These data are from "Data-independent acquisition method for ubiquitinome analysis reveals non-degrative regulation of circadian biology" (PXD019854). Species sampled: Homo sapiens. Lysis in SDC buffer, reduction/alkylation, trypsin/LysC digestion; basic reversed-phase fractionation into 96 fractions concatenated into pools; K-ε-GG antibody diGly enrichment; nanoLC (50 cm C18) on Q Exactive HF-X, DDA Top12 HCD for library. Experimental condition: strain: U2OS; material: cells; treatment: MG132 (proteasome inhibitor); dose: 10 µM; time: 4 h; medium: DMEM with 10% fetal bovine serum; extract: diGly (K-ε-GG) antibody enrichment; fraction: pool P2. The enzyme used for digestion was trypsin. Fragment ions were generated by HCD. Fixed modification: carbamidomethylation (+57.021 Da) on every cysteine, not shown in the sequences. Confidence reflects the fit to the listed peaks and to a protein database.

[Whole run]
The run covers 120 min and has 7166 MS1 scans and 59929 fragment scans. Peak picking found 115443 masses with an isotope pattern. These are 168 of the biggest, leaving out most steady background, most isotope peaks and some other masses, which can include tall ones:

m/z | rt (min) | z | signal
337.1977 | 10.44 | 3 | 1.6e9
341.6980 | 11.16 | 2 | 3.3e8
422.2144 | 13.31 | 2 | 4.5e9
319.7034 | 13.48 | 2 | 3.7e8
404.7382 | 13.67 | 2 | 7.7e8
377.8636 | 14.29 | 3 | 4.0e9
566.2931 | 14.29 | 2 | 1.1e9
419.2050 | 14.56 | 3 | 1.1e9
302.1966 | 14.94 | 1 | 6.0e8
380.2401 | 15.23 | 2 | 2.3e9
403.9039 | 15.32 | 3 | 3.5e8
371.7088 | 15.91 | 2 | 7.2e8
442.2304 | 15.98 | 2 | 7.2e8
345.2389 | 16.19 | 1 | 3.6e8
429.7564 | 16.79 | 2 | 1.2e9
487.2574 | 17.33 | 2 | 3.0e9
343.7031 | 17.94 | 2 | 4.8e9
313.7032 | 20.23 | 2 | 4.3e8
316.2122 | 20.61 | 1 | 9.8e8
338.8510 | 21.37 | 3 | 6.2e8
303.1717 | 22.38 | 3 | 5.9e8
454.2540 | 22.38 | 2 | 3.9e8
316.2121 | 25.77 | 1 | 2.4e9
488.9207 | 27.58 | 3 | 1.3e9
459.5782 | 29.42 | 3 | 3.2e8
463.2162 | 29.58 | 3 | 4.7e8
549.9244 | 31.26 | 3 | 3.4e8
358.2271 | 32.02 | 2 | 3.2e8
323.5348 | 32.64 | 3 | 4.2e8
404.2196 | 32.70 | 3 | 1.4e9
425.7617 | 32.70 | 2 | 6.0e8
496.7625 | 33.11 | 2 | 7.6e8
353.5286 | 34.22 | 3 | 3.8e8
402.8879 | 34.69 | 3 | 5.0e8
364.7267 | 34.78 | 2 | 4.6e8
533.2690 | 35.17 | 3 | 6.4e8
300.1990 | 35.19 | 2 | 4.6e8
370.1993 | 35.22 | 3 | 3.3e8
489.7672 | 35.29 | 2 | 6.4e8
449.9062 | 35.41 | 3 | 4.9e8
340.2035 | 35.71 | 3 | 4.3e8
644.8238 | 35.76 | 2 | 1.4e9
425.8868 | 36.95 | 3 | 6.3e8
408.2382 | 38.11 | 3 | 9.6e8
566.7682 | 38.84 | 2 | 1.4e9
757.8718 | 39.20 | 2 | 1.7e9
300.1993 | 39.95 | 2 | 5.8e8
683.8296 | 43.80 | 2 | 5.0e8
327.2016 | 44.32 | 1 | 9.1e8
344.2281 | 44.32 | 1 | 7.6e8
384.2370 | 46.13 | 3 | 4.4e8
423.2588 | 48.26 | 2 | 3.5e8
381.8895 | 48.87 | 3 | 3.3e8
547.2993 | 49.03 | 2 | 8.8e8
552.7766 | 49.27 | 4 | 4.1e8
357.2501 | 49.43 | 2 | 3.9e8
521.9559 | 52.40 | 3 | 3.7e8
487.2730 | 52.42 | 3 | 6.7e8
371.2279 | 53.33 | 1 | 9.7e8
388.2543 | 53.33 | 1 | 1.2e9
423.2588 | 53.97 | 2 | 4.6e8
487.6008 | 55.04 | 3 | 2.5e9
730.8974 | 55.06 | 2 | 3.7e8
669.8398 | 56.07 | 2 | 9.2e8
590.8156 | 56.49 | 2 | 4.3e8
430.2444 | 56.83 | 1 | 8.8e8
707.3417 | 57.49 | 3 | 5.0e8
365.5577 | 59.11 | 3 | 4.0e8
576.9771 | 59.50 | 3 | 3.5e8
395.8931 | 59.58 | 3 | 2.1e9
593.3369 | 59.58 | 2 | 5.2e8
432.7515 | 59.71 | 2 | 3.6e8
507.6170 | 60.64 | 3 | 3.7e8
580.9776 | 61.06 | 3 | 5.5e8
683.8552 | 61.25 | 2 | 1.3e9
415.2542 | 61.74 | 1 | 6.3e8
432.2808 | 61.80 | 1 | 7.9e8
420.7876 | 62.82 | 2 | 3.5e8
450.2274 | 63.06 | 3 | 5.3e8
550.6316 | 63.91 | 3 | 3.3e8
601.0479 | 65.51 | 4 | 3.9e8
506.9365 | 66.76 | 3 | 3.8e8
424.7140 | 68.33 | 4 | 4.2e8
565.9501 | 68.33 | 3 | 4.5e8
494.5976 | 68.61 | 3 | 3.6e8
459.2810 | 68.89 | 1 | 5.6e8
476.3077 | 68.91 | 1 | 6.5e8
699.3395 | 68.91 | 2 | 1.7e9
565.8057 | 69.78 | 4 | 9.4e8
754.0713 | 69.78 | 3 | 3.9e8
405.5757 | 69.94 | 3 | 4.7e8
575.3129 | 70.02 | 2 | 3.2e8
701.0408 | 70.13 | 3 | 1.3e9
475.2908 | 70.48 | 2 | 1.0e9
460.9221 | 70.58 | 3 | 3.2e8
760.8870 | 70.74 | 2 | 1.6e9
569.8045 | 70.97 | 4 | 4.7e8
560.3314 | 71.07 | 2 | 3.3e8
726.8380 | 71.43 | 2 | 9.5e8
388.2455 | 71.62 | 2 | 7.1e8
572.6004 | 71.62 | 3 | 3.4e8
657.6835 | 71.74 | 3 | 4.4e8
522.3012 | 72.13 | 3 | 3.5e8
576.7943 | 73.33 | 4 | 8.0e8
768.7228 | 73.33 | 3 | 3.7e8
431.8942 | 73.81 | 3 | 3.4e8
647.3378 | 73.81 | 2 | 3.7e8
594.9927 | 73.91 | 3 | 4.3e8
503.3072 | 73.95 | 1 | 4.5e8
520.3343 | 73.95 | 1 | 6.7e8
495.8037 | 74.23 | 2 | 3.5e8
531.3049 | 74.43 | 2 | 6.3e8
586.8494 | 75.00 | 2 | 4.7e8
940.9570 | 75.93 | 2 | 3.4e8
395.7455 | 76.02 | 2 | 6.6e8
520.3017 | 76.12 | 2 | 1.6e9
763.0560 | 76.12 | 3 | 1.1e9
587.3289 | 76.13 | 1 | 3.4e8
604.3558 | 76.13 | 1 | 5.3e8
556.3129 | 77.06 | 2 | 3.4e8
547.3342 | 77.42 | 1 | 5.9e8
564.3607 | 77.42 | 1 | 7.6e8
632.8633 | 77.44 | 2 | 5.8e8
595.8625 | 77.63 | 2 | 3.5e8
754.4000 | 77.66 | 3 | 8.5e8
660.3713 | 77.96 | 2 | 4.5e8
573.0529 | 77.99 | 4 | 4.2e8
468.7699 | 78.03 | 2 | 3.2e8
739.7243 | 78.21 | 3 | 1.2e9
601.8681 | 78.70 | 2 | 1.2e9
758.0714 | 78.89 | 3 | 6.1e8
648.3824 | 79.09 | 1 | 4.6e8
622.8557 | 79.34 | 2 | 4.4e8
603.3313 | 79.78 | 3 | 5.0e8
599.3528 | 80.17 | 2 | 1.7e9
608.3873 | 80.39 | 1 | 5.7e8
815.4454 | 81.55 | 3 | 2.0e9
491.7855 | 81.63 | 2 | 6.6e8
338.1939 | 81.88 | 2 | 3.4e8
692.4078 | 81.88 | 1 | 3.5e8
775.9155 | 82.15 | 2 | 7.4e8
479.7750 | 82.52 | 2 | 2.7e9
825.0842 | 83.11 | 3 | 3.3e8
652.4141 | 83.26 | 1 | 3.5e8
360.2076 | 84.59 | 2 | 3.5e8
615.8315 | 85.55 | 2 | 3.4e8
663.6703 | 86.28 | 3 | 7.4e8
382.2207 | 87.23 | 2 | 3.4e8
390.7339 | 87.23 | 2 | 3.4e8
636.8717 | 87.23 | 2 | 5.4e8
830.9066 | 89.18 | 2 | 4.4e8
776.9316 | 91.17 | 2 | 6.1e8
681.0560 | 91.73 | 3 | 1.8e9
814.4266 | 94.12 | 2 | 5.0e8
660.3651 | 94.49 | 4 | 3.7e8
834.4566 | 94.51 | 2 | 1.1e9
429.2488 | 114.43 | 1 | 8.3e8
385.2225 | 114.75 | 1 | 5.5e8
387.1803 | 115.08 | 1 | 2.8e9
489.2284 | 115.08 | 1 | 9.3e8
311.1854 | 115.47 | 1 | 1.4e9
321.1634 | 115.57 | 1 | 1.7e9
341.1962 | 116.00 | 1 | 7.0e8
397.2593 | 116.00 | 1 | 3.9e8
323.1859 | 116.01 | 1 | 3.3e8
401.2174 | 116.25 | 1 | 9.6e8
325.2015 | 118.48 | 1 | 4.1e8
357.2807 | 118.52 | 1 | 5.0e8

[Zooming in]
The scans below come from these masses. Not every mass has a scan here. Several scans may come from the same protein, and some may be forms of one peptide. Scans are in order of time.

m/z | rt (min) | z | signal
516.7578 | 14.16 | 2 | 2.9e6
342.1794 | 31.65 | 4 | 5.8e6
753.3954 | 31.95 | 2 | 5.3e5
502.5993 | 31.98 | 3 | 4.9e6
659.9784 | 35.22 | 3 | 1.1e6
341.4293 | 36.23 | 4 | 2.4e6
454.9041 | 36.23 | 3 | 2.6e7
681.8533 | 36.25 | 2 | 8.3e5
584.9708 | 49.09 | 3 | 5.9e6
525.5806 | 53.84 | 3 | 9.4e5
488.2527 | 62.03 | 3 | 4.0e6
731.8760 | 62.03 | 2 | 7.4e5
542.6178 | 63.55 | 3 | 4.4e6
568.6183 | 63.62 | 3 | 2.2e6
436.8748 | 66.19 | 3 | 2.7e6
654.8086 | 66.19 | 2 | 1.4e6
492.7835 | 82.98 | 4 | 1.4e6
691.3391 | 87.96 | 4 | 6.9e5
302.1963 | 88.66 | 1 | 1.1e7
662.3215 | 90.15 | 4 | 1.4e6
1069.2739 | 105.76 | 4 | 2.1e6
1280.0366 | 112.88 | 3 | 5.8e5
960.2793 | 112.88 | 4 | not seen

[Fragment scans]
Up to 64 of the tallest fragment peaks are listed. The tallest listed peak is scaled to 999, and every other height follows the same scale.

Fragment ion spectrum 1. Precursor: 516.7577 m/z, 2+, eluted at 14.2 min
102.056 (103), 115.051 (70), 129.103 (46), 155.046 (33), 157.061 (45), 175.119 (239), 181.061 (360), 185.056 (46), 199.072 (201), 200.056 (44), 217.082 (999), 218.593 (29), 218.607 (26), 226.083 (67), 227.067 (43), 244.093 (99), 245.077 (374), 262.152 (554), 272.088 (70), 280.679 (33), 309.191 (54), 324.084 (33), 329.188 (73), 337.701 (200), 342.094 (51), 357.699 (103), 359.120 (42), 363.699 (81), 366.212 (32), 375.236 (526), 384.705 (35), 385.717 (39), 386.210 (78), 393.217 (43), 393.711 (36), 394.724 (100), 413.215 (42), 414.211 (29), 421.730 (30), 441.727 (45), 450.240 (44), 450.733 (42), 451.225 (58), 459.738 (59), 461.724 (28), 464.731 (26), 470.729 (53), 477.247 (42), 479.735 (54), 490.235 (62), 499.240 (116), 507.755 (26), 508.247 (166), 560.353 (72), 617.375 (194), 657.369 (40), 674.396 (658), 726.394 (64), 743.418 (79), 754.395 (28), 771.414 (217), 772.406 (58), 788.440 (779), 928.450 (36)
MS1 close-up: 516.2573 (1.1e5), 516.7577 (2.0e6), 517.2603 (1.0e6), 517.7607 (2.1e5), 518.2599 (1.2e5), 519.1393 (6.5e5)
Likeliest peptide: EDGGGKDRAK [0.55]; or anything else [0.45]
Peaks accounted for: 102.06 -> a1, 115.05 -> internal GG, 129.10 -> y1-H2O, 217.08 -> a2, 227.07 -> b2-H2O, 245.08 -> b2, 309.19 -> y5++, 329.19 -> y6-NH3++, 337.70 -> y6++, 357.70 -> y7-NH3++, 359.12 -> b4, 366.21 -> y7++, 385.72 -> y8-H2O++, 386.21 -> y8-NH3++, 394.72 -> y8++, 507.76 -> precursor-H2O++, 508.25 -> precursor-NH3++, 617.38 -> y5, 657.37 -> y6-NH3, 674.40 -> y6, 771.41 -> y8-NH3, 788.44 -> y8

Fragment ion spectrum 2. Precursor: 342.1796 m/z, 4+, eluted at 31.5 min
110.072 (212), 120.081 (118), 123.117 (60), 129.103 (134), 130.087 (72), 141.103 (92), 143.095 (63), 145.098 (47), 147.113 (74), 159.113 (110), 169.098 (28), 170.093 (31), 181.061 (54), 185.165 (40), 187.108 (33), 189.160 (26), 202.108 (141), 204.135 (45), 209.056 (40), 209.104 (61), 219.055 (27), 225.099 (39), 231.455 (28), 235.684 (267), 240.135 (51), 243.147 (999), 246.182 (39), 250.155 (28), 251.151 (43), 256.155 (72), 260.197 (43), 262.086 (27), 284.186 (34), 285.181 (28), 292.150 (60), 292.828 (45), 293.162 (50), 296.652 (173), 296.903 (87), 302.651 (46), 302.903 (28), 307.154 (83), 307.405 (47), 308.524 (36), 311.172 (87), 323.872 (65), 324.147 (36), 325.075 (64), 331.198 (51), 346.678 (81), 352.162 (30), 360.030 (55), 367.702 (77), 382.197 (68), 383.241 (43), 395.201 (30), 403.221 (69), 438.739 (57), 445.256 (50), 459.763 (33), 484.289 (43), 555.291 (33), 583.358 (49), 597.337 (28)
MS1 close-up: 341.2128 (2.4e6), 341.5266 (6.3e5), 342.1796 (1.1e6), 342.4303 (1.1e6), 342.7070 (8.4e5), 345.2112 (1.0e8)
Likeliest peptide: N[Deamidated]ICVLAHVDHGK isolated at M+2 [0.25]; or NICVLAHVDHGK isolated at M+3 [0.20]; or anything else [0.55]
The extra dalton could be deamidation or an isotope peak.
Fragments explained for the first candidate: 110.07 -> imm(H), 129.10 -> y1-H2O, 130.09 -> y1-NH3, 147.11 -> y1, 187.11 -> y2-NH3, 204.14 -> y2, 231.46 -> y6+++, 292.83 -> y8+++, 293.16 -> y8+++ M+1, 346.68 -> y6++, 382.20 -> y7++, 438.74 -> y8++, 555.29 -> y5

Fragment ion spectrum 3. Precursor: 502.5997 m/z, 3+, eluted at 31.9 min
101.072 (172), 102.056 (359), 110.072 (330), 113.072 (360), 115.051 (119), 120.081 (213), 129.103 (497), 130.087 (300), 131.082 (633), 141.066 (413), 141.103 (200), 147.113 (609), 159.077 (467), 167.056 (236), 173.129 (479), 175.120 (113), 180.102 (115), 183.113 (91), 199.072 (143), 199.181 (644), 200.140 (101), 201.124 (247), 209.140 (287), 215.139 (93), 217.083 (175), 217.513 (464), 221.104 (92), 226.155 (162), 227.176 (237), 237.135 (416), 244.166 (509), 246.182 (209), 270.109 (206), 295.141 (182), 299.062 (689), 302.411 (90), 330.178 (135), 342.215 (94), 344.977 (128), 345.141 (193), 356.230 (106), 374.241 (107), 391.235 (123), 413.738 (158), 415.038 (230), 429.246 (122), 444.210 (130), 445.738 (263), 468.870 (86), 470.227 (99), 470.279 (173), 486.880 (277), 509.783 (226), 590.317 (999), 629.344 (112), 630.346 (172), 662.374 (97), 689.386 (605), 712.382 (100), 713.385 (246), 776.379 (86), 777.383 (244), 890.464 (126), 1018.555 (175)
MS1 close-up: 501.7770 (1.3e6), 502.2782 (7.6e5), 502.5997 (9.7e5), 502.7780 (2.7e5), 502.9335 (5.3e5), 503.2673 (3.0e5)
Likeliest peptide: GTESISK[GG]VSEQVK [0.99]
Peaks accounted for: 101.07 -> imm(Q), 102.06 -> imm(E), 129.10 -> y1-H2O, 130.09 -> y1-NH3, 131.08 -> a2, 141.07 -> b2-H2O, 147.11 -> y1, 159.08 -> b2, 246.18 -> y2, 270.11 -> b3-H2O, 345.14 -> internal SEQ, 356.23 -> y3-H2O, 374.24 -> y3, 429.25 -> internal SK[GG]V, 444.21 -> internal VSEQ, 470.23 -> b5-H2O, 509.78 -> y8++, 590.32 -> y5, 689.39 -> y6, 1018.56 -> y8

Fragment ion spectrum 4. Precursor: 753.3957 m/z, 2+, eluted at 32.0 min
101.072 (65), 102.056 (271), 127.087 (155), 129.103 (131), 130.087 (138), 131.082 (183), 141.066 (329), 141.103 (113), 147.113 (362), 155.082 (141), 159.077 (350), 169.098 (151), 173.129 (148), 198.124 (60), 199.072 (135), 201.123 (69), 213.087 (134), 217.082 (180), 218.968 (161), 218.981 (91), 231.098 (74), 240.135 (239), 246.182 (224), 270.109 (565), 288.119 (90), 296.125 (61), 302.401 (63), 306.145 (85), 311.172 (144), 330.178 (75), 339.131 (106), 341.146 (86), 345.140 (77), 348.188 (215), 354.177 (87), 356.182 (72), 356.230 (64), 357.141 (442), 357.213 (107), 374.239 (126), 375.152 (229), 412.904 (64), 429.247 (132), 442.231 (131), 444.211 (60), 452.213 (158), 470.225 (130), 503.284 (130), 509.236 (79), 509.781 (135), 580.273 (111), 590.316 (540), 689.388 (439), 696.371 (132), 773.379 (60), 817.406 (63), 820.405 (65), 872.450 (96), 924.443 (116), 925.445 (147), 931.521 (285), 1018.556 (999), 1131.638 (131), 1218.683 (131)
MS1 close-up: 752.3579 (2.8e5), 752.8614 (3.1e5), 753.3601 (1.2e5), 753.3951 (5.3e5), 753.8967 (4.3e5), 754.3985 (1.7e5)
The same neutral mass as scan 3, in a different charge state and at about the same time. Shared peaks include that scan's b2, y1, y2, y3, y5, y6, y8 and y8++.
Likeliest peptide: GTESISK[GG]VSEQVK [0.99]
Peaks accounted for: 101.07 -> imm(Q), 102.06 -> imm(E), 129.10 -> y1-H2O, 130.09 -> y1-NH3, 131.08 -> a2, 141.07 -> b2-H2O, 147.11 -> y1, 159.08 -> b2, 173.13 -> internal SI-CO, 199.07 -> internal ES-H2O, 201.12 -> internal SI, 213.09 -> internal TE-H2O, 217.08 -> internal ES, 231.10 -> internal TE, 246.18 -> y2, 270.11 -> b3-H2O, 288.12 -> b3, 330.18 -> internal SK[GG], 345.14 -> internal SEQ, 356.23 -> y3-H2O, 357.14 -> b4-H2O, 357.21 -> y3-NH3, 374.24 -> y3, 375.15 -> b4, 429.25 -> internal SK[GG]V, 444.21 -> internal VSEQ, 470.23 -> b5-H2O, 503.28 -> y4, 509.78 -> y8++, 590.32 -> y5, 689.39 -> y6, 817.41 -> b7, 931.52 -> y7, 1018.56 -> y8, 1131.64 -> y9, 1218.68 -> y10

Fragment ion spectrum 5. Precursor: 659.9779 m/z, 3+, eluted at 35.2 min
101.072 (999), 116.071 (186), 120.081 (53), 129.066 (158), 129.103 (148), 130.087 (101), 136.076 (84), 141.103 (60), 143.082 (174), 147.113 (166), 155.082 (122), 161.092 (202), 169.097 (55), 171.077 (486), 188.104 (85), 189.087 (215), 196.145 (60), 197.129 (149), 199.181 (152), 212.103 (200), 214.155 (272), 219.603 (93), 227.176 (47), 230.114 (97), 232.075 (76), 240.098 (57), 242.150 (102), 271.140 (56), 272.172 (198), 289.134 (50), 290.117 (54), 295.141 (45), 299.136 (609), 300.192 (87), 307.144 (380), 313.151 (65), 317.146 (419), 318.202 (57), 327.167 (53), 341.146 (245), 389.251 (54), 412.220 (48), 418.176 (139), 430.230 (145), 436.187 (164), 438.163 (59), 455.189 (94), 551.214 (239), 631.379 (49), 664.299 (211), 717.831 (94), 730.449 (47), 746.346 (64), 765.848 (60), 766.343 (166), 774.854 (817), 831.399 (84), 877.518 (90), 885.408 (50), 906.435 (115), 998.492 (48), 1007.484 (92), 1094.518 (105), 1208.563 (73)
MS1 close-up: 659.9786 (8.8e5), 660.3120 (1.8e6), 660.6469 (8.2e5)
Likeliest peptide: STQLPGGENSTK[GG]LDECK [0.99]
Peaks accounted for: 101.07 -> imm(Q), 129.10 -> y1-H2O, 130.09 -> y1-NH3, 147.11 -> y1, 155.08 -> internal PG, 161.09 -> a2, 171.08 -> b2-H2O, 189.09 -> b2, 212.10 -> internal PGG, 214.16 -> internal QL-CO, 230.11 -> internal TQ, 242.15 -> internal QL, 289.13 -> y2-H2O, 290.12 -> y2-NH3, 299.14 -> b3-H2O, 307.14 -> y2, 317.15 -> b3, 341.15 -> internal PGGE, 412.22 -> b4-H2O, 418.18 -> y3-H2O, 430.23 -> b4, 436.19 -> y3, 455.19 -> internal PGGEN, 551.21 -> y4, 664.30 -> y5, 765.85 -> y13-H2O++, 766.34 -> y13-NH3++, 774.85 -> y13++, 831.40 -> y14++, 906.44 -> y6, 1007.48 -> y7, 1094.52 -> y8, 1208.56 -> y9

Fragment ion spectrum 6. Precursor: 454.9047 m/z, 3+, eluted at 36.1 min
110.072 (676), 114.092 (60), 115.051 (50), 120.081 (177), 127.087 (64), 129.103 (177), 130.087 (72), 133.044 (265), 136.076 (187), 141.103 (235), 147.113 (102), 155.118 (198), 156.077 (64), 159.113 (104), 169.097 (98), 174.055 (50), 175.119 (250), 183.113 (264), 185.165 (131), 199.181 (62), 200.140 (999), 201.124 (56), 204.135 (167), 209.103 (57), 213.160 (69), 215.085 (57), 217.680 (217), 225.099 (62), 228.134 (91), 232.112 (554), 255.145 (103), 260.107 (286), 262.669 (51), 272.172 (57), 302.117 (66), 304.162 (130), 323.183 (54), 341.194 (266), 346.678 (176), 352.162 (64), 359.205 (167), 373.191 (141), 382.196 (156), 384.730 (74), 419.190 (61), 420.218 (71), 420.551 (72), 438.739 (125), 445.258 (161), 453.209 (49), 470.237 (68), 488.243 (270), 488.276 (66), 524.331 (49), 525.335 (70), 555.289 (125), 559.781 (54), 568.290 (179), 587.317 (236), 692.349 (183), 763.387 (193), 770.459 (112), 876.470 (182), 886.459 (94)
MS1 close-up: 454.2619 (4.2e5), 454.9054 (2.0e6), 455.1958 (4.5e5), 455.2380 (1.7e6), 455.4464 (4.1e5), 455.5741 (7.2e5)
Likeliest peptide: NICVLAHVDHGK [0.99]
Peaks accounted for: 110.07 -> imm(H), 129.10 -> y1-H2O, 130.09 -> y1-NH3, 133.04 -> imm(C(cam)), 147.11 -> y1, 185.17 -> internal VL-CO, 200.14 -> a2, 204.14 -> y2, 209.10 -> internal AH, 213.16 -> internal VL, 228.13 -> b2, 232.11 -> internal CV-CO, 260.11 -> internal CV, 323.18 -> y3-H2O, 341.19 -> y3, 346.68 -> y6++, 352.16 -> internal HVD, 373.19 -> y7-H2O++, 382.20 -> y7++, 438.74 -> y8++, 488.28 -> y9++, 555.29 -> y5, 559.78 -> y10-NH3++, 568.29 -> y10++, 692.35 -> y6, 763.39 -> y7, 876.47 -> y8

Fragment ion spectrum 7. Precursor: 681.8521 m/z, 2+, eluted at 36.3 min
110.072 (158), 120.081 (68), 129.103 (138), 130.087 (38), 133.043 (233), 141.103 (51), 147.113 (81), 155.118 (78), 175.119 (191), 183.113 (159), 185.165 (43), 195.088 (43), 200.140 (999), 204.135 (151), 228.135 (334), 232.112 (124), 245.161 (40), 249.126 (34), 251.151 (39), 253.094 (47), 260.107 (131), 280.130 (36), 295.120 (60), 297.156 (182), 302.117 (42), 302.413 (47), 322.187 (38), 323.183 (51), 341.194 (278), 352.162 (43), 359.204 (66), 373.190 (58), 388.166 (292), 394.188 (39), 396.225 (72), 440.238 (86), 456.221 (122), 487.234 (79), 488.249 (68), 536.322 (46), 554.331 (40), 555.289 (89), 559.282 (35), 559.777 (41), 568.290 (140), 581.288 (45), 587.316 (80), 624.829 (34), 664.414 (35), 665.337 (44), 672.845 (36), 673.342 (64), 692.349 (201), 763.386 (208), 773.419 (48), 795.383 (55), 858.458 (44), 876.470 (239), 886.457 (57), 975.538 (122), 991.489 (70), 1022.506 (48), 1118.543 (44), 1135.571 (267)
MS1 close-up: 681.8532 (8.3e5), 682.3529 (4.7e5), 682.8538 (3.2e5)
The same neutral mass as scan 6, at another charge and at about the same time. Recurring here: scan 6's y1, y2, y3, y5, y6, y7, y8 and y10++.
Likeliest peptide: NICVLAHVDHGK [0.99]
Peaks accounted for: 110.07 -> imm(H), 129.10 -> y1-H2O, 130.09 -> y1-NH3, 133.04 -> imm(C(cam)), 147.11 -> y1, 195.09 -> internal HG, 200.14 -> a2, 204.14 -> y2, 228.14 -> b2, 232.11 -> internal CV-CO, 253.09 -> internal DH, 260.11 -> internal CV, 322.19 -> internal LAH, 323.18 -> y3-H2O, 341.19 -> y3, 352.16 -> internal HVD, 373.19 -> y7-H2O++, 388.17 -> b3, 456.22 -> y4, 487.23 -> b4, 555.29 -> y5, 559.28 -> y10-H2O++, 559.78 -> y10-NH3++, 568.29 -> y10++, 624.83 -> y11++, 672.85 -> precursor-H2O++, 673.34 -> precursor-NH3++, 692.35 -> y6, 763.39 -> y7, 858.46 -> y8-H2O, 876.47 -> y8, 975.54 -> y9, 1022.51 -> b9, 1118.54 -> y10-NH3, 1135.57 -> y10

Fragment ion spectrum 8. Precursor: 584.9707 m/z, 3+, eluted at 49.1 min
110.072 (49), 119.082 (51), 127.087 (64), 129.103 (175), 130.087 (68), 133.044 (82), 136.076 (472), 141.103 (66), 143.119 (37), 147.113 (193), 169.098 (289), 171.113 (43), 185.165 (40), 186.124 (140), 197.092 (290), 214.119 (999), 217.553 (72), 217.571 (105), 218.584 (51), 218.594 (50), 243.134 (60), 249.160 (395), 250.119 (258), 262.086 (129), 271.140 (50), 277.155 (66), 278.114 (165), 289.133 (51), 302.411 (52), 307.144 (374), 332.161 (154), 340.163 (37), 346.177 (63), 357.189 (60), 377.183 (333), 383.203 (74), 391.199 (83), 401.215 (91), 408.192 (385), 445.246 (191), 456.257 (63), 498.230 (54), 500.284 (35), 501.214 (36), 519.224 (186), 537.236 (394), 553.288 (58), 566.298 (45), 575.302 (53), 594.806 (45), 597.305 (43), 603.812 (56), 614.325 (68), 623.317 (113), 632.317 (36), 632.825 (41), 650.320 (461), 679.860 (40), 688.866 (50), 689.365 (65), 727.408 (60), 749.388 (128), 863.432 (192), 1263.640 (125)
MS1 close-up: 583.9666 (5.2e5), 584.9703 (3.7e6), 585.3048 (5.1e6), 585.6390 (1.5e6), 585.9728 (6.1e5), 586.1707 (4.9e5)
Likeliest peptide: VNYIGTK[GG]NVIETCK [0.99]
Peaks accounted for: 129.10 -> y1-H2O, 130.09 -> y1-NH3, 133.04 -> imm(C(cam)), 136.08 -> imm(Y), 143.12 -> internal IG-CO, 147.11 -> y1, 171.11 -> internal IG, 186.12 -> a2, 197.09 -> b2-NH3, 214.12 -> b2, 243.13 -> internal IE, 249.16 -> internal YI-CO, 250.12 -> internal NY-CO, 262.09 -> internal TC, 277.16 -> internal YI, 278.11 -> internal NY, 289.13 -> y2-H2O, 307.14 -> y2, 357.19 -> internal K[GG]N, 377.18 -> b3, 383.20 -> internal GTK[GG]-H2O, 391.20 -> internal NYI, 401.22 -> internal GTK[GG], 408.19 -> y3, 456.26 -> internal K[GG]NV, 519.22 -> y4-H2O, 537.24 -> y4, 553.29 -> y8++, 594.81 -> y9-H2O++, 603.81 -> y9++, 623.32 -> y10-H2O++, 632.32 -> y10++, 650.32 -> y5, 679.86 -> y11-H2O++, 688.87 -> y11++, 689.37 -> y11++ M+1, 749.39 -> y6, 863.43 -> y7, 1263.64 -> y10

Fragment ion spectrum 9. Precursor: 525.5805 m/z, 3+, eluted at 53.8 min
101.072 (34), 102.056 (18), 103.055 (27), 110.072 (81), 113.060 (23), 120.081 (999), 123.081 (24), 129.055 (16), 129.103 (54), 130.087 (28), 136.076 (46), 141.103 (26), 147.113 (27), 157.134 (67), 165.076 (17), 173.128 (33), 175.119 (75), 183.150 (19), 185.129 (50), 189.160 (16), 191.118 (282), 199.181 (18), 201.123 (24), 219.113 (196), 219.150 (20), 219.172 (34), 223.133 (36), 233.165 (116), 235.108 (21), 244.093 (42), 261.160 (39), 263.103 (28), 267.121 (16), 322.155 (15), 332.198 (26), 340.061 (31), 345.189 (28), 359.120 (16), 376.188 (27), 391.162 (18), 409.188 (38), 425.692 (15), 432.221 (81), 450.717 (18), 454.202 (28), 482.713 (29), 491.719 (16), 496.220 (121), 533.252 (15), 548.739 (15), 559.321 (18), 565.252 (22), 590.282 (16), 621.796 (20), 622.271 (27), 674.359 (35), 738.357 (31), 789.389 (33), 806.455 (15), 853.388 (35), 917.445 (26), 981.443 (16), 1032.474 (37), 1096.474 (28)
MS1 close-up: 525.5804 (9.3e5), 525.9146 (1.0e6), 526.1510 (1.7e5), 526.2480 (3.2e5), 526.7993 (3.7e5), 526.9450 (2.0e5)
Likeliest peptide: FALFDQDK[GG]SSM[Oxidation]R [0.99]
Peaks accounted for: 101.07 -> imm(Q), 120.08 -> imm(F), 157.13 -> internal AL-CO, 175.12 -> y1, 185.13 -> internal AL, 191.12 -> a2, 219.11 -> b2, 233.17 -> internal LF-CO, 235.11 -> internal FD-CO, 244.09 -> internal DQ, 261.16 -> internal LF, 263.10 -> internal FD, 322.16 -> y2, 332.20 -> b3, 345.19 -> y3-CH4SO, 359.12 -> internal DQD, 376.19 -> internal LFD, 391.16 -> internal FDQ, 409.19 -> y3, 432.22 -> y4-CH4SO, 482.71 -> y7-NH3++, 496.22 -> y4, 548.74 -> y8++, 622.27 -> y9++, 674.36 -> y5-CH4SO, 738.36 -> y5, 789.39 -> y6-CH4SO, 853.39 -> y6, 917.45 -> y7-CH4SO, 981.44 -> y7, 1032.47 -> y8-CH4SO, 1096.47 -> y8

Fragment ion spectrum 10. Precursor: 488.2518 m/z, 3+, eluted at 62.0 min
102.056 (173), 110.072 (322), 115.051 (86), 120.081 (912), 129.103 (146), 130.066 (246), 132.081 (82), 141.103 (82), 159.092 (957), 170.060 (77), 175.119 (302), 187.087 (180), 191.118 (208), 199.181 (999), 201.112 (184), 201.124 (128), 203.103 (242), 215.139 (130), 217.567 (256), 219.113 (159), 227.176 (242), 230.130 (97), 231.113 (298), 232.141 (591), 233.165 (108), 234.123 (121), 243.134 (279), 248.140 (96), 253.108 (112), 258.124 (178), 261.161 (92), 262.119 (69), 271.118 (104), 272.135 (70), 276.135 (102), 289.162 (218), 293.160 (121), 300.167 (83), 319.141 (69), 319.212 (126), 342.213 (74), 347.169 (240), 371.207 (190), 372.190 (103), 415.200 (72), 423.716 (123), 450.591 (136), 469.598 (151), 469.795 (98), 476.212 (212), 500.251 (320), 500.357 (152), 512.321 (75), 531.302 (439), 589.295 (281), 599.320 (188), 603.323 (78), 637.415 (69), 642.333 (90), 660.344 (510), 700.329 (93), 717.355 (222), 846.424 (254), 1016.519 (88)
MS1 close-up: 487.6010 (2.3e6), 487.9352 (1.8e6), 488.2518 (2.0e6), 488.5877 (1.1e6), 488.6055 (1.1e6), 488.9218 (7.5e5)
Likeliest peptide: QFLEVWEK[GG]NR [0.99]
Peaks accounted for: 102.06 -> imm(E), 120.08 -> imm(F), 159.09 -> imm(W), 175.12 -> y1, 248.14 -> a2, 258.12 -> b2-H2O, 272.14 -> y2-NH3, 276.14 -> b2, 289.16 -> y2, 371.21 -> b3-H2O, 372.19 -> b3-NH3, 415.20 -> y5-NH3++, 423.72 -> y5++, 500.25 -> b4-H2O, 531.30 -> y3, 599.32 -> b5-H2O, 642.33 -> y4-H2O, 660.34 -> y4, 846.42 -> y5

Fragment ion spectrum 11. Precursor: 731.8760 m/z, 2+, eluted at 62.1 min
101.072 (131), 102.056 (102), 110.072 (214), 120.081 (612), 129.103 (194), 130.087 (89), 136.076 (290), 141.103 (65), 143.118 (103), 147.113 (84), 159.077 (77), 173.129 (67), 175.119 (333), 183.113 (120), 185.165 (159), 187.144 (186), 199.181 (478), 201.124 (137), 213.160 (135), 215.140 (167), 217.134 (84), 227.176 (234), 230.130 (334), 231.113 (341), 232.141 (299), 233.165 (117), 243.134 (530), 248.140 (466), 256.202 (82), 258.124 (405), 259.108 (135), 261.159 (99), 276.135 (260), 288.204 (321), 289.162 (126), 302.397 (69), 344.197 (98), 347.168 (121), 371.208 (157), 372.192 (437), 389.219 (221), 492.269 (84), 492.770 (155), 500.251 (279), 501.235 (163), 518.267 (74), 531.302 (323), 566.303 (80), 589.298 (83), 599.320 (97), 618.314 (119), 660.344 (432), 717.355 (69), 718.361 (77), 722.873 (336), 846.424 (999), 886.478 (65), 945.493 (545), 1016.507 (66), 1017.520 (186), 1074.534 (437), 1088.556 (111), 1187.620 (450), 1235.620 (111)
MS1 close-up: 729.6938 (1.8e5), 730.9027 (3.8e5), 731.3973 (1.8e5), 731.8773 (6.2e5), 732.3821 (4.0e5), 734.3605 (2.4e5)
The same neutral mass as scan 10, at another charge and at about the same time. Recurring here: that scan's b2, y1, y2, y3, y4 and y5.
Likeliest peptide: QFLEVWEK[GG]NR [0.99]
Peaks accounted for: 101.07 -> a1, 102.06 -> imm(E), 120.08 -> imm(F), 175.12 -> y1, 215.14 -> internal LE-CO, 233.17 -> internal FL-CO, 243.13 -> internal LE, 248.14 -> a2, 258.12 -> b2-H2O, 259.11 -> b2-NH3, 261.16 -> internal FL, 276.14 -> b2, 289.16 -> y2, 371.21 -> b3-H2O, 372.19 -> b3-NH3, 389.22 -> b3, 500.25 -> b4-H2O, 501.24 -> b4-NH3, 518.27 -> b4, 531.30 -> y3, 599.32 -> b5-H2O, 660.34 -> y4, 722.87 -> precursor-H2O++, 846.42 -> y5, 945.49 -> y6, 1074.53 -> y7, 1187.62 -> y8

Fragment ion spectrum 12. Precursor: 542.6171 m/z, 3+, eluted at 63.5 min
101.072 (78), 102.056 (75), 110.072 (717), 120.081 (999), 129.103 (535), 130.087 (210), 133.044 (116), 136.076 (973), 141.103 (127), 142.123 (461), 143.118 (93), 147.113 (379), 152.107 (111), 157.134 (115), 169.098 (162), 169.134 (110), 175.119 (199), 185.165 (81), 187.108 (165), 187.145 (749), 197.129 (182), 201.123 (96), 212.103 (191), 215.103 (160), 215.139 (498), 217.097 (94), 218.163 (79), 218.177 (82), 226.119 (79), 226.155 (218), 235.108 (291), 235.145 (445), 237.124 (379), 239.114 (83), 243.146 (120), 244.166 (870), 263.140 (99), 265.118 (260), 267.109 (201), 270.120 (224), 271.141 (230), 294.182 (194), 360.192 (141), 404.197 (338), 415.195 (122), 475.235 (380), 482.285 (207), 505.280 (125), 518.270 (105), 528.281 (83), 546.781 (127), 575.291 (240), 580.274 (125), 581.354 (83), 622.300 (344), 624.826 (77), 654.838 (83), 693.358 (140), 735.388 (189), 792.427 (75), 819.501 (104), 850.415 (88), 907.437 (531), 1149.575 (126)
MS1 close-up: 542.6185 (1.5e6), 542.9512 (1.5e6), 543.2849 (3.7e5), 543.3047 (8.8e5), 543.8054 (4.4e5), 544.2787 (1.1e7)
Likeliest peptide: ITYVK[GG]GDLFACPK [0.99]
Peaks accounted for: 120.08 -> imm(F), 129.10 -> y1-H2O, 130.09 -> y1-NH3, 133.04 -> imm(C(cam)), 136.08 -> imm(Y), 147.11 -> y1, 187.15 -> a2, 197.13 -> b2-H2O, 215.14 -> b2, 226.16 -> y2-H2O, 235.15 -> internal YV-CO, 237.12 -> internal TY-CO, 244.17 -> y2, 263.14 -> internal YV, 265.12 -> internal TY, 360.19 -> b3-H2O, 404.20 -> y3, 415.20 -> internal K[GG]GD, 475.24 -> y4, 505.28 -> internal YVK[GG], 528.28 -> internal K[GG]GDL, 575.29 -> y9++, 622.30 -> y5, 624.83 -> y10++, 735.39 -> y6, 850.42 -> y7, 907.44 -> y8, 1149.58 -> y9
Apparently also in the isolation window: HELAEIVFK/2 at m/z 543.30, with 267.11 -> b2, 294.18 -> y2, 580.27 -> b5, 693.36 -> b6, 792.43 -> b7, 819.50 -> y7

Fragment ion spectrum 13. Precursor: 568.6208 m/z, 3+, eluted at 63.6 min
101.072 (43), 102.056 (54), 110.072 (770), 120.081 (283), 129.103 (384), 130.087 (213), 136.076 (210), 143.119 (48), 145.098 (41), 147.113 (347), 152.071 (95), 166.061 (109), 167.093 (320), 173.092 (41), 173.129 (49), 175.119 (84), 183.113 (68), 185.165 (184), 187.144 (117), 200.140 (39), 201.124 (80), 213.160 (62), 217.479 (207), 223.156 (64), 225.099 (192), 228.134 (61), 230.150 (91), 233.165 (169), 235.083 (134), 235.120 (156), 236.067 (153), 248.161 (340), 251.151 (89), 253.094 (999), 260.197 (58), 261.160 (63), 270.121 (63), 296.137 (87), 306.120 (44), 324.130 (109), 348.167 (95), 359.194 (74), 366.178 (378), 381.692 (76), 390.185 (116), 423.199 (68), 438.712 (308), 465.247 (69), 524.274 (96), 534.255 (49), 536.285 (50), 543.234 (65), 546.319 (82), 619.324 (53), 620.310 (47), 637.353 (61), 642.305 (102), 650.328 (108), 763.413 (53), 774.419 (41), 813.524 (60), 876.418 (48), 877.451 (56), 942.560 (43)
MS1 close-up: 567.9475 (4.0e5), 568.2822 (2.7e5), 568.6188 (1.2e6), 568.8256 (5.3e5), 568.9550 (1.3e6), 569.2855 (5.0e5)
Likeliest peptide: DHLVTAYNH[Oxidation]LFETK [0.45]; or anything else [0.55]
Peaks accounted for: 102.06 -> imm(E), 110.07 -> imm(H), 120.08 -> imm(F), 129.10 -> y1-H2O, 130.09 -> y1-NH3, 136.08 -> imm(Y), 145.10 -> internal TA-CO, 147.11 -> y1, 173.09 -> internal TA, 173.13 -> internal VT-CO, 183.11 -> internal VT-H2O, 185.17 -> internal LV-CO, 201.12 -> internal VT, 213.16 -> internal LV, 223.16 -> internal HL-CO, 225.10 -> a2, 230.15 -> y2-H2O, 233.17 -> internal LF-CO, 235.08 -> b2-H2O, 248.16 -> y2, 251.15 -> internal HL, 253.09 -> b2, 261.16 -> internal LF, 348.17 -> b3-H2O, 359.19 -> y3-H2O, 366.18 -> b3, 465.25 -> b4, 524.27 -> y4, 534.26 -> b9++, 619.32 -> b6-H2O, 620.31 -> y10++, 637.35 -> y5

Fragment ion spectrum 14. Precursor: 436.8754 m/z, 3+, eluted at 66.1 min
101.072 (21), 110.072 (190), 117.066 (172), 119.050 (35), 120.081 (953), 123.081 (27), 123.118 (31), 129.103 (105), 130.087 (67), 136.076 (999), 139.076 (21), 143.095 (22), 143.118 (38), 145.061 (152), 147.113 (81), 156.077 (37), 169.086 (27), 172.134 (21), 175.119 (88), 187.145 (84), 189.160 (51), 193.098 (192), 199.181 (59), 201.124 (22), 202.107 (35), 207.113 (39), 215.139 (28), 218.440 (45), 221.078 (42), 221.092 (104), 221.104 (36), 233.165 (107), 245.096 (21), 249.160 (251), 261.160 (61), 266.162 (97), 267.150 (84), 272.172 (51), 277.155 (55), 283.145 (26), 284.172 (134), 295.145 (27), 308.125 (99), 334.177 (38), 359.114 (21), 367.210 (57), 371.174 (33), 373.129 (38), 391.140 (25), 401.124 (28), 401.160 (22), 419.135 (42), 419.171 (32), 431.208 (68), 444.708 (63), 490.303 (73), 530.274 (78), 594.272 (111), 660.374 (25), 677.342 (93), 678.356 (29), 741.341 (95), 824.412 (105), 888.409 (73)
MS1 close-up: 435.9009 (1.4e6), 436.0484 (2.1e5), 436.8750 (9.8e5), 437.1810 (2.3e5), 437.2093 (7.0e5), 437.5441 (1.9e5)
Likeliest peptide: SGYIFFYM[Oxidation]HK [0.99]
Peaks accounted for: 110.07 -> imm(H), 117.07 -> a2, 120.08 -> imm(F), 129.10 -> y1-H2O, 130.09 -> y1-NH3, 136.08 -> imm(Y), 145.06 -> b2, 147.11 -> y1, 193.10 -> internal GY-CO, 221.09 -> internal GY, 233.17 -> internal IF-CO, 249.16 -> internal YI-CO, 261.16 -> internal IF, 266.16 -> y2-H2O, 267.15 -> internal FF-CO, 277.16 -> internal YI, 284.17 -> y2, 295.15 -> internal FF, 308.13 -> b3, 334.18 -> internal GYI, 367.21 -> y3-CH4SO, 371.17 -> y5++, 431.21 -> y3, 444.71 -> y6++, 530.27 -> y4-CH4SO, 594.27 -> y4, 677.34 -> y5-CH4SO, 741.34 -> y5, 824.41 -> y6-CH4SO, 888.41 -> y6

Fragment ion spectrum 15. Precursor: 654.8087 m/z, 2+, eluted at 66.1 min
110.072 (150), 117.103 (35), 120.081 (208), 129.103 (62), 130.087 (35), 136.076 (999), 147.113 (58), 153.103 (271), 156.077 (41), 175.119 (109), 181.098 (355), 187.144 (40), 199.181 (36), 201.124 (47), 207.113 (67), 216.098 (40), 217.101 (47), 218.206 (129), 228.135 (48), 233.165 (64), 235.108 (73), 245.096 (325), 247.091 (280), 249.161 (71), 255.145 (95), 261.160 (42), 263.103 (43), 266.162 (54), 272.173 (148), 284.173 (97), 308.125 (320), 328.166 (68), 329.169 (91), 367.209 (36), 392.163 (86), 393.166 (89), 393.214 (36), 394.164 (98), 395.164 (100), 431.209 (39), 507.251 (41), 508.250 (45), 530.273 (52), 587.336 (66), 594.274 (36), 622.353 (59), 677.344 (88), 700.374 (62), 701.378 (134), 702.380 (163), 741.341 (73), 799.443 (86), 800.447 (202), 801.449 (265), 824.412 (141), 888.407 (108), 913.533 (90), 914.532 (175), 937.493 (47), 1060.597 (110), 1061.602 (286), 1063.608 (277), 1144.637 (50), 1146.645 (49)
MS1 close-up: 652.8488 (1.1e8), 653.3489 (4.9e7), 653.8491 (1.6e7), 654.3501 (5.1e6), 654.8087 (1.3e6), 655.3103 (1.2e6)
The same neutral mass as scan 14, in a different charge state and at about the same time. Shared peaks include scan 14's b3, y1, y2, y3, y4, y5 and y6.
Likeliest peptide: SGYIFFYM[Oxidation]HK [0.99]
Peaks accounted for: 110.07 -> imm(H), 120.08 -> imm(F), 129.10 -> y1-H2O, 130.09 -> y1-NH3, 136.08 -> imm(Y), 147.11 -> y1, 266.16 -> y2-H2O, 284.17 -> y2, 308.13 -> b3, 367.21 -> y3-CH4SO, 431.21 -> y3, 530.27 -> y4-CH4SO, 594.27 -> y4, 677.34 -> y5-CH4SO, 741.34 -> y5, 824.41 -> y6-CH4SO, 888.41 -> y6, 937.49 -> y7-CH4SO

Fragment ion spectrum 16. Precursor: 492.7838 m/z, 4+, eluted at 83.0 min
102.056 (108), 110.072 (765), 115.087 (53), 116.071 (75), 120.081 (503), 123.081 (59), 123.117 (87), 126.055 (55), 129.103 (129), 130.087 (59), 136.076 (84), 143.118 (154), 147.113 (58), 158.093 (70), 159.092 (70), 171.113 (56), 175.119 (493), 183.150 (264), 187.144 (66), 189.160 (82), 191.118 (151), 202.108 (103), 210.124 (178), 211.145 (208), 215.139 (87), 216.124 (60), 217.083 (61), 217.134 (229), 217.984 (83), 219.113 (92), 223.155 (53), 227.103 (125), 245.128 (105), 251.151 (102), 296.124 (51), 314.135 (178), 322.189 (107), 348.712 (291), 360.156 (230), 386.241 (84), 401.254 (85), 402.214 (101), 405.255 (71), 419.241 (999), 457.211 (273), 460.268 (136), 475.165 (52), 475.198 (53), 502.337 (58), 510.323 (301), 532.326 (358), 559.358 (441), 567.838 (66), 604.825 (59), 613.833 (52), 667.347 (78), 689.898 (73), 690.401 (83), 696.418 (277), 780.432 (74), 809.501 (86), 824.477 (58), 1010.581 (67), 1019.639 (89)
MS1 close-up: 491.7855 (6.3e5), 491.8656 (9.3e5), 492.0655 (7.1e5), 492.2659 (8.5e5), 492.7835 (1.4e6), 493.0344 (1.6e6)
Likeliest peptide: FAK[GG]IHISVSEPIIPFR [0.99]
Peaks accounted for: 102.06 -> imm(E), 110.07 -> imm(H), 120.08 -> imm(F), 158.09 -> y1-NH3, 175.12 -> y1, 183.15 -> internal PI-CO, 191.12 -> a2, 210.12 -> y3++, 211.15 -> internal PI, 217.08 -> internal SE, 217.13 -> internal PF-CO, 219.11 -> b2, 223.16 -> internal IH-CO, 227.10 -> internal EP, 245.13 -> internal PF, 251.15 -> internal IH, 296.12 -> internal SEP-H2O, 314.14 -> internal SEP, 322.19 -> y2, 402.21 -> y3-NH3, 419.24 -> y3, 532.33 -> y4, 604.83 -> b10-H2O++, 613.83 -> b10++, 824.48 -> b6, 1010.58 -> b8

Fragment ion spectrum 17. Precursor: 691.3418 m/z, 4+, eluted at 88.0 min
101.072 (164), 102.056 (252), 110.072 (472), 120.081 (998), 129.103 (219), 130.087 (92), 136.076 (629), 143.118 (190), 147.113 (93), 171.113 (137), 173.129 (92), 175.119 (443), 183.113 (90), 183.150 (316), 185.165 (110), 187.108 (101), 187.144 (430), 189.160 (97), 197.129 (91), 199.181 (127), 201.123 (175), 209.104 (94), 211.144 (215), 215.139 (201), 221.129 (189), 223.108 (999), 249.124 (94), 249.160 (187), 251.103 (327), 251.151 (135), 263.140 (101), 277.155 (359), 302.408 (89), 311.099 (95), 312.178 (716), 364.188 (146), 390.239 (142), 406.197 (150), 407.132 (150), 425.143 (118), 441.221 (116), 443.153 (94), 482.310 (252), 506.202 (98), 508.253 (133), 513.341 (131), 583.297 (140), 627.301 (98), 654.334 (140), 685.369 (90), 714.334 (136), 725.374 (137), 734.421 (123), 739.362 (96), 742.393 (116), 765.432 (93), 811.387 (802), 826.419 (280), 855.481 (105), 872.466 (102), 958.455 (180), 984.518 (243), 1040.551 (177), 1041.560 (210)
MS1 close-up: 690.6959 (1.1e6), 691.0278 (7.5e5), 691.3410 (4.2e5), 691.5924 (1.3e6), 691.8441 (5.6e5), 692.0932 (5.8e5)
Likeliest peptide: SYLIHAGLEPLTFTNM[Oxidation]FPSWEHR [0.99]
Peaks accounted for: 102.06 -> imm(E), 110.07 -> imm(H), 120.08 -> imm(F), 136.08 -> imm(Y), 143.12 -> internal GL-CO, 171.11 -> internal GL, 175.12 -> y1, 183.15 -> internal PL-CO, 187.14 -> internal LT-CO, 197.13 -> internal LT-H2O, 209.10 -> internal HA, 211.14 -> internal PL, 215.14 -> internal LT, 221.13 -> internal TF-CO, 223.11 -> a2, 249.12 -> internal TF, 249.16 -> internal YL-CO, 251.10 -> b2, 251.15 -> internal IH, 277.16 -> internal YL, 312.18 -> y2, 364.19 -> b3, 390.24 -> internal YLI, 406.20 -> y6++, 441.22 -> y3, 627.30 -> y4, 685.37 -> b6, 714.33 -> y5, 742.39 -> b7, 811.39 -> y6, 855.48 -> b8, 958.46 -> y7, 984.52 -> b9

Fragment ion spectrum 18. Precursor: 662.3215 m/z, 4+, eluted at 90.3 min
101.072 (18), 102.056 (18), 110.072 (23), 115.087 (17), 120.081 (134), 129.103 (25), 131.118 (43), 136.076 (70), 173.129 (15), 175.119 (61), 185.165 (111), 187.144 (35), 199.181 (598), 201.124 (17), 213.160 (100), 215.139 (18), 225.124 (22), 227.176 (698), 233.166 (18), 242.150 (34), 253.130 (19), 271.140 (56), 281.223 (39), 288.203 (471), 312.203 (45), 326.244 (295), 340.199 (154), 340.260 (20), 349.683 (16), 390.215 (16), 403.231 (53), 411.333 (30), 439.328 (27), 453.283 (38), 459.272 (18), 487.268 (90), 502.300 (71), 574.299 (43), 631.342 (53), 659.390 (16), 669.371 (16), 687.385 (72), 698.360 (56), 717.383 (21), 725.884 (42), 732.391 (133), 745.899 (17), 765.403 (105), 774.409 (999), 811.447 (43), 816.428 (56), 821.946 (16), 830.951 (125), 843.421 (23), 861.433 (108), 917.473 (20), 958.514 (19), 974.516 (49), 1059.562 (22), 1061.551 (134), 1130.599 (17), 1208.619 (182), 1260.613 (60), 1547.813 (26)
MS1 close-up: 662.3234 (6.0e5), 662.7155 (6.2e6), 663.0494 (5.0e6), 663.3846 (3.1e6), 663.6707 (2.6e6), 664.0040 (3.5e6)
Likeliest peptide: no peptide assigned

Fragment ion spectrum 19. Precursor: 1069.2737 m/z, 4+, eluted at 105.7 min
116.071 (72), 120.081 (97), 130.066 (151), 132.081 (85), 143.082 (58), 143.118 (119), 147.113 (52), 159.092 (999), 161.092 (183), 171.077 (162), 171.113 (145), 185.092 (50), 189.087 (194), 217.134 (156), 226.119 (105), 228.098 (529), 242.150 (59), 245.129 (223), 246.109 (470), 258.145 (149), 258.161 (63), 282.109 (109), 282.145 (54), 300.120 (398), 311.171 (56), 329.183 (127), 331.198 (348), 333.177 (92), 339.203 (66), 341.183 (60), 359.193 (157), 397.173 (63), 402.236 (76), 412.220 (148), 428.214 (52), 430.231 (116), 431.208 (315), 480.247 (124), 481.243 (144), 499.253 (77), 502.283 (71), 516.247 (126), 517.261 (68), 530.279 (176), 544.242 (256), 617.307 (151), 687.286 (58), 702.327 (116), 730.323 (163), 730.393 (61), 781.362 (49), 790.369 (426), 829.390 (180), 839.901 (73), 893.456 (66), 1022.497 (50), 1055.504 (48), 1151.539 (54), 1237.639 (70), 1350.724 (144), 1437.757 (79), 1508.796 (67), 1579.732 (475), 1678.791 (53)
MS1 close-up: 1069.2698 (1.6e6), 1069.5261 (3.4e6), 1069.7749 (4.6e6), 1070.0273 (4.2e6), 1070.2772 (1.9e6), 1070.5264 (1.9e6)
Likeliest peptide: TSGLASPQLVFSHWEIIPSDPFWVPTTEEEYLHFGEK [0.90]
Peaks accounted for: 120.08 -> imm(F), 143.12 -> internal GL-CO, 147.11 -> y1, 159.09 -> imm(W), 161.09 -> a2, 171.08 -> b2-H2O, 171.11 -> internal GL, 185.09 -> internal SP, 189.09 -> b2, 217.13 -> internal PF-CO, 226.12 -> internal PQ, 228.10 -> b3-H2O, 242.15 -> internal QL, 245.13 -> internal PF, 246.11 -> b3, 258.15 -> y2-H2O, 282.11 -> internal PSD-H2O, 300.12 -> internal PSD, 329.18 -> internal SGLA, 331.20 -> a4, 333.18 -> y3, 339.20 -> internal PQL, 341.18 -> b4-H2O, 359.19 -> b4, 397.17 -> internal PSDP, 402.24 -> a5, 412.22 -> b5-H2O, 430.23 -> b5, 431.21 -> internal PFW, 480.25 -> y4, 499.25 -> b6-H2O, 517.26 -> b6, 530.28 -> internal PFWV, 544.24 -> internal PSDPF, 617.31 -> y5, 687.29 -> internal PTTEEE, 730.32 -> internal PSDPFW, 730.39 -> y6, 781.36 -> y13-H2O++, 790.37 -> y13++, 839.90 -> y14++, 893.46 -> y7, 1022.50 -> y8, 1151.54 -> y9, 1579.73 -> y13, 1678.79 -> y14

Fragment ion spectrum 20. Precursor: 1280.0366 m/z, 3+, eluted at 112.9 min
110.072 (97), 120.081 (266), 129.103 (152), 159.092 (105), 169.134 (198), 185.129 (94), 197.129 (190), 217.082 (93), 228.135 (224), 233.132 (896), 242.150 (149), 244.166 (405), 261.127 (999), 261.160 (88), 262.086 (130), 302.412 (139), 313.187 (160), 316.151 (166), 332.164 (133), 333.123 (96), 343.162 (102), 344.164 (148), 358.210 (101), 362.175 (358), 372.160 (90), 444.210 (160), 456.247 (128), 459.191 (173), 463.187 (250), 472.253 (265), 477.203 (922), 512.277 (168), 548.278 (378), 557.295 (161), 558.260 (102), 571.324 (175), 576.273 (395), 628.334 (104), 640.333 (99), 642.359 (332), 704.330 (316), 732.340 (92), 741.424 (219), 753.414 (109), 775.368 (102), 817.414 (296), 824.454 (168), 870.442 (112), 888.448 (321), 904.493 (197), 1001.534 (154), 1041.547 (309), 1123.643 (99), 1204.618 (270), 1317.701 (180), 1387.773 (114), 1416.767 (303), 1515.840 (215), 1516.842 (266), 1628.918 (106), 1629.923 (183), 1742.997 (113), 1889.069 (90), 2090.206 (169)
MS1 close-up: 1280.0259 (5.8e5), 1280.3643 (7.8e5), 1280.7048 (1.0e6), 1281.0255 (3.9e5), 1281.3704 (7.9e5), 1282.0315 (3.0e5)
Likeliest peptide: M[Oxidation]ITDVQLAIFANM[Oxidation]LGVSLFLLVVLYHYVAVNNPK [0.90]
Peaks accounted for: 110.07 -> imm(H), 120.08 -> imm(F), 129.10 -> y1-H2O, 185.13 -> internal LA, 197.13 -> b2-CH4SO, 217.08 -> internal TD, 228.14 -> internal VQ, 233.13 -> a2, 242.15 -> internal QL, 244.17 -> y2, 261.13 -> b2, 261.16 -> internal IF, 262.09 -> internal NM[Oxidation], 313.19 -> internal QLA, 316.15 -> internal TDV, 333.12 -> internal ANM[Oxidation], 343.16 -> internal DVQ, 344.16 -> b3-H2O, 358.21 -> y3, 362.18 -> b3, 444.21 -> internal TDVQ, 456.25 -> internal DVQL, 459.19 -> b4-H2O, 472.25 -> y4, 477.20 -> b4, 512.28 -> b5-CH4SO, 548.28 -> a5, 558.26 -> b5-H2O, 571.32 -> y5, 576.27 -> b5, 640.33 -> b6-CH4SO, 642.36 -> y6, 704.33 -> b6, 741.42 -> y7, 753.41 -> b7-CH4SO, 817.41 -> b7, 824.45 -> b8-CH4SO, 870.44 -> b8-H2O, 888.45 -> b8, 904.49 -> y8, 1001.53 -> b9, 1041.55 -> y9, 1204.62 -> y10, 1317.70 -> y11, 1416.77 -> y12, 1515.84 -> y13, 1516.84 -> y13 M+1, 1628.92 -> y14, 1629.92 -> y14 M+1, 1889.07 -> y16

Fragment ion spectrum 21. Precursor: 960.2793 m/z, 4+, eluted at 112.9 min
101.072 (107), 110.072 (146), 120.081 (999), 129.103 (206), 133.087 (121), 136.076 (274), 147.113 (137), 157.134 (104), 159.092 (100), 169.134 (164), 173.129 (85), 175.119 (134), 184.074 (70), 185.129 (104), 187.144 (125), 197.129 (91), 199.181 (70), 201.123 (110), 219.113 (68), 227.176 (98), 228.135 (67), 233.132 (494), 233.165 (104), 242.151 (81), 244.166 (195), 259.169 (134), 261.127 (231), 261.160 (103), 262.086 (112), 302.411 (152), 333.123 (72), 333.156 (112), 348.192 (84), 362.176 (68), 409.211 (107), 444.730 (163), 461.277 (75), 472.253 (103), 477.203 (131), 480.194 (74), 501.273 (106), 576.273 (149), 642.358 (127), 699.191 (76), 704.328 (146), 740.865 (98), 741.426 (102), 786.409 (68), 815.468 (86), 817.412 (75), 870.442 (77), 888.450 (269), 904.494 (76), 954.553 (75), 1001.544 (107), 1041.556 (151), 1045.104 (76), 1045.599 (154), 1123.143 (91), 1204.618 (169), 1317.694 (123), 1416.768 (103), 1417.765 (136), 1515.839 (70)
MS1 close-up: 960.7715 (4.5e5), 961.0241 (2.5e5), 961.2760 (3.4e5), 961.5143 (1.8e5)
Same neutral mass as scan 20, at another charge and at about the same time. The peaks in common include scan 20's y6, y7, y8, y9, y10, y11, y12 and y13.
Likeliest peptide: M[Oxidation]ITDVQLAIFANM[Oxidation]LGVSLFLLVVLYHYVAVNNPK [0.90]
Peaks accounted for: 101.07 -> imm(Q), 110.07 -> imm(H), 120.08 -> imm(F), 129.10 -> y1-H2O, 136.08 -> imm(Y), 147.11 -> y1, 157.13 -> internal LA-CO, 173.13 -> internal SL-CO, 185.13 -> internal LA, 197.13 -> b2-CH4SO, 199.18 -> internal LL-CO, 201.12 -> internal SL, 219.11 -> internal FA, 227.18 -> internal LL, 228.14 -> internal VQ, 233.13 -> a2, 233.17 -> internal IF-CO, 242.15 -> internal QL, 244.17 -> y2, 261.13 -> b2, 261.16 -> internal IF, 262.09 -> internal NM[Oxidation], 333.12 -> internal ANM[Oxidation], 333.16 -> internal FAN, 348.19 -> internal SLF, 362.18 -> b3, 461.28 -> internal SLFL, 472.25 -> y4, 477.20 -> b4, 480.19 -> internal FANM[Oxidation], 576.27 -> b5, 642.36 -> y6, 704.33 -> b6, 741.43 -> y7, 817.41 -> b7, 870.44 -> b8-H2O, 888.45 -> b8, 904.49 -> y8, 1001.54 -> b9, 1041.56 -> y9, 1045.10 -> y18++, 1045.60 -> y28+++, 1123.14 -> y20++, 1204.62 -> y10, 1317.69 -> y11, 1416.77 -> y12, 1417.77 -> y12 M+1, 1515.84 -> y13

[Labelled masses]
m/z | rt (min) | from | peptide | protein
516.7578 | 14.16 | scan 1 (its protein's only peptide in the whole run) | EDGGGKDRAK (uncertain) | RHBDL2, if the peptide is right (rests on one peptide)
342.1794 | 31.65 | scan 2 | N[Deamidated]ICVLAHVDHGK isolated at M+2 (only a guess) | EFL1, if the peptide is right
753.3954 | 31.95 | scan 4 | GTESISK[GG]VSEQVK | FKBP3
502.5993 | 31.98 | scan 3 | GTESISK[GG]VSEQVK | FKBP3
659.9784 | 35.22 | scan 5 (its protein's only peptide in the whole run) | STQLPGGENSTK[GG]LDECK | PAAT (rests on one peptide)
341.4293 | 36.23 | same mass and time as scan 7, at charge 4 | NICVLAHVDHGK | EFL1
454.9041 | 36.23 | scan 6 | NICVLAHVDHGK | EFL1
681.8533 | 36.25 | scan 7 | NICVLAHVDHGK | EFL1
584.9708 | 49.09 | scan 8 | VNYIGTK[GG]NVIETCK | NSDHL
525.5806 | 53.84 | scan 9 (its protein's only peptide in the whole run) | FALFDQDK[GG]SSM[Oxidation]R | CPNE2 (rests on one peptide)
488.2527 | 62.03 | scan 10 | QFLEVWEK[GG]NR | APEH
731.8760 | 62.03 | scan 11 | QFLEVWEK[GG]NR | APEH
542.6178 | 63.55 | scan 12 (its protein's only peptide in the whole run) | ITYVK[GG]GDLFACPK | OARD1 (rests on one peptide)
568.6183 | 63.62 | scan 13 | DHLVTAYNH[Oxidation]LFETK (only a guess) | FKBP3, if the peptide is right
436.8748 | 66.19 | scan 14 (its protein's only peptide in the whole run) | SGYIFFYM[Oxidation]HK | USP37 (rests on one peptide)
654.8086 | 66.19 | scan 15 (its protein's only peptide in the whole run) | SGYIFFYM[Oxidation]HK | USP37 (rests on one peptide)
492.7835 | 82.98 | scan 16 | FAK[GG]IHISVSEPIIPFR | EFL1
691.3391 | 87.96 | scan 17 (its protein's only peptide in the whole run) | SYLIHAGLEPLTFTNM[Oxidation]FPSWEHR | SVIL (rests on one peptide)
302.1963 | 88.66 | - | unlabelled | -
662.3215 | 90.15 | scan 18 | unlabelled | -
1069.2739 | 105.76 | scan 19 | TSGLASPQLVFSHWEIIPSDPFWVPTTEEEYLHFGEK | EFL1
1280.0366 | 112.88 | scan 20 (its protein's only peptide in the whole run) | M[Oxidation]ITDVQLAIFANM[Oxidation]LGVSLFLLVVLYHYVAVNNPK | OST4 (rests on one peptide)
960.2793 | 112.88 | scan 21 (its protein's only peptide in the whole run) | M[Oxidation]ITDVQLAIFANM[Oxidation]LGVSLFLLVVLYHYVAVNNPK | OST4 (rests on one peptide)

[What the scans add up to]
- Scans 6, 7, 16 and 19: 3 peptides of Elongation factor-like GTPase 1 (EFL1, Q7Z2Z2). These scans cover residues 21-32, 678-693 and 1044-1080 of its 1120 residues. Scan 2 may belong here too.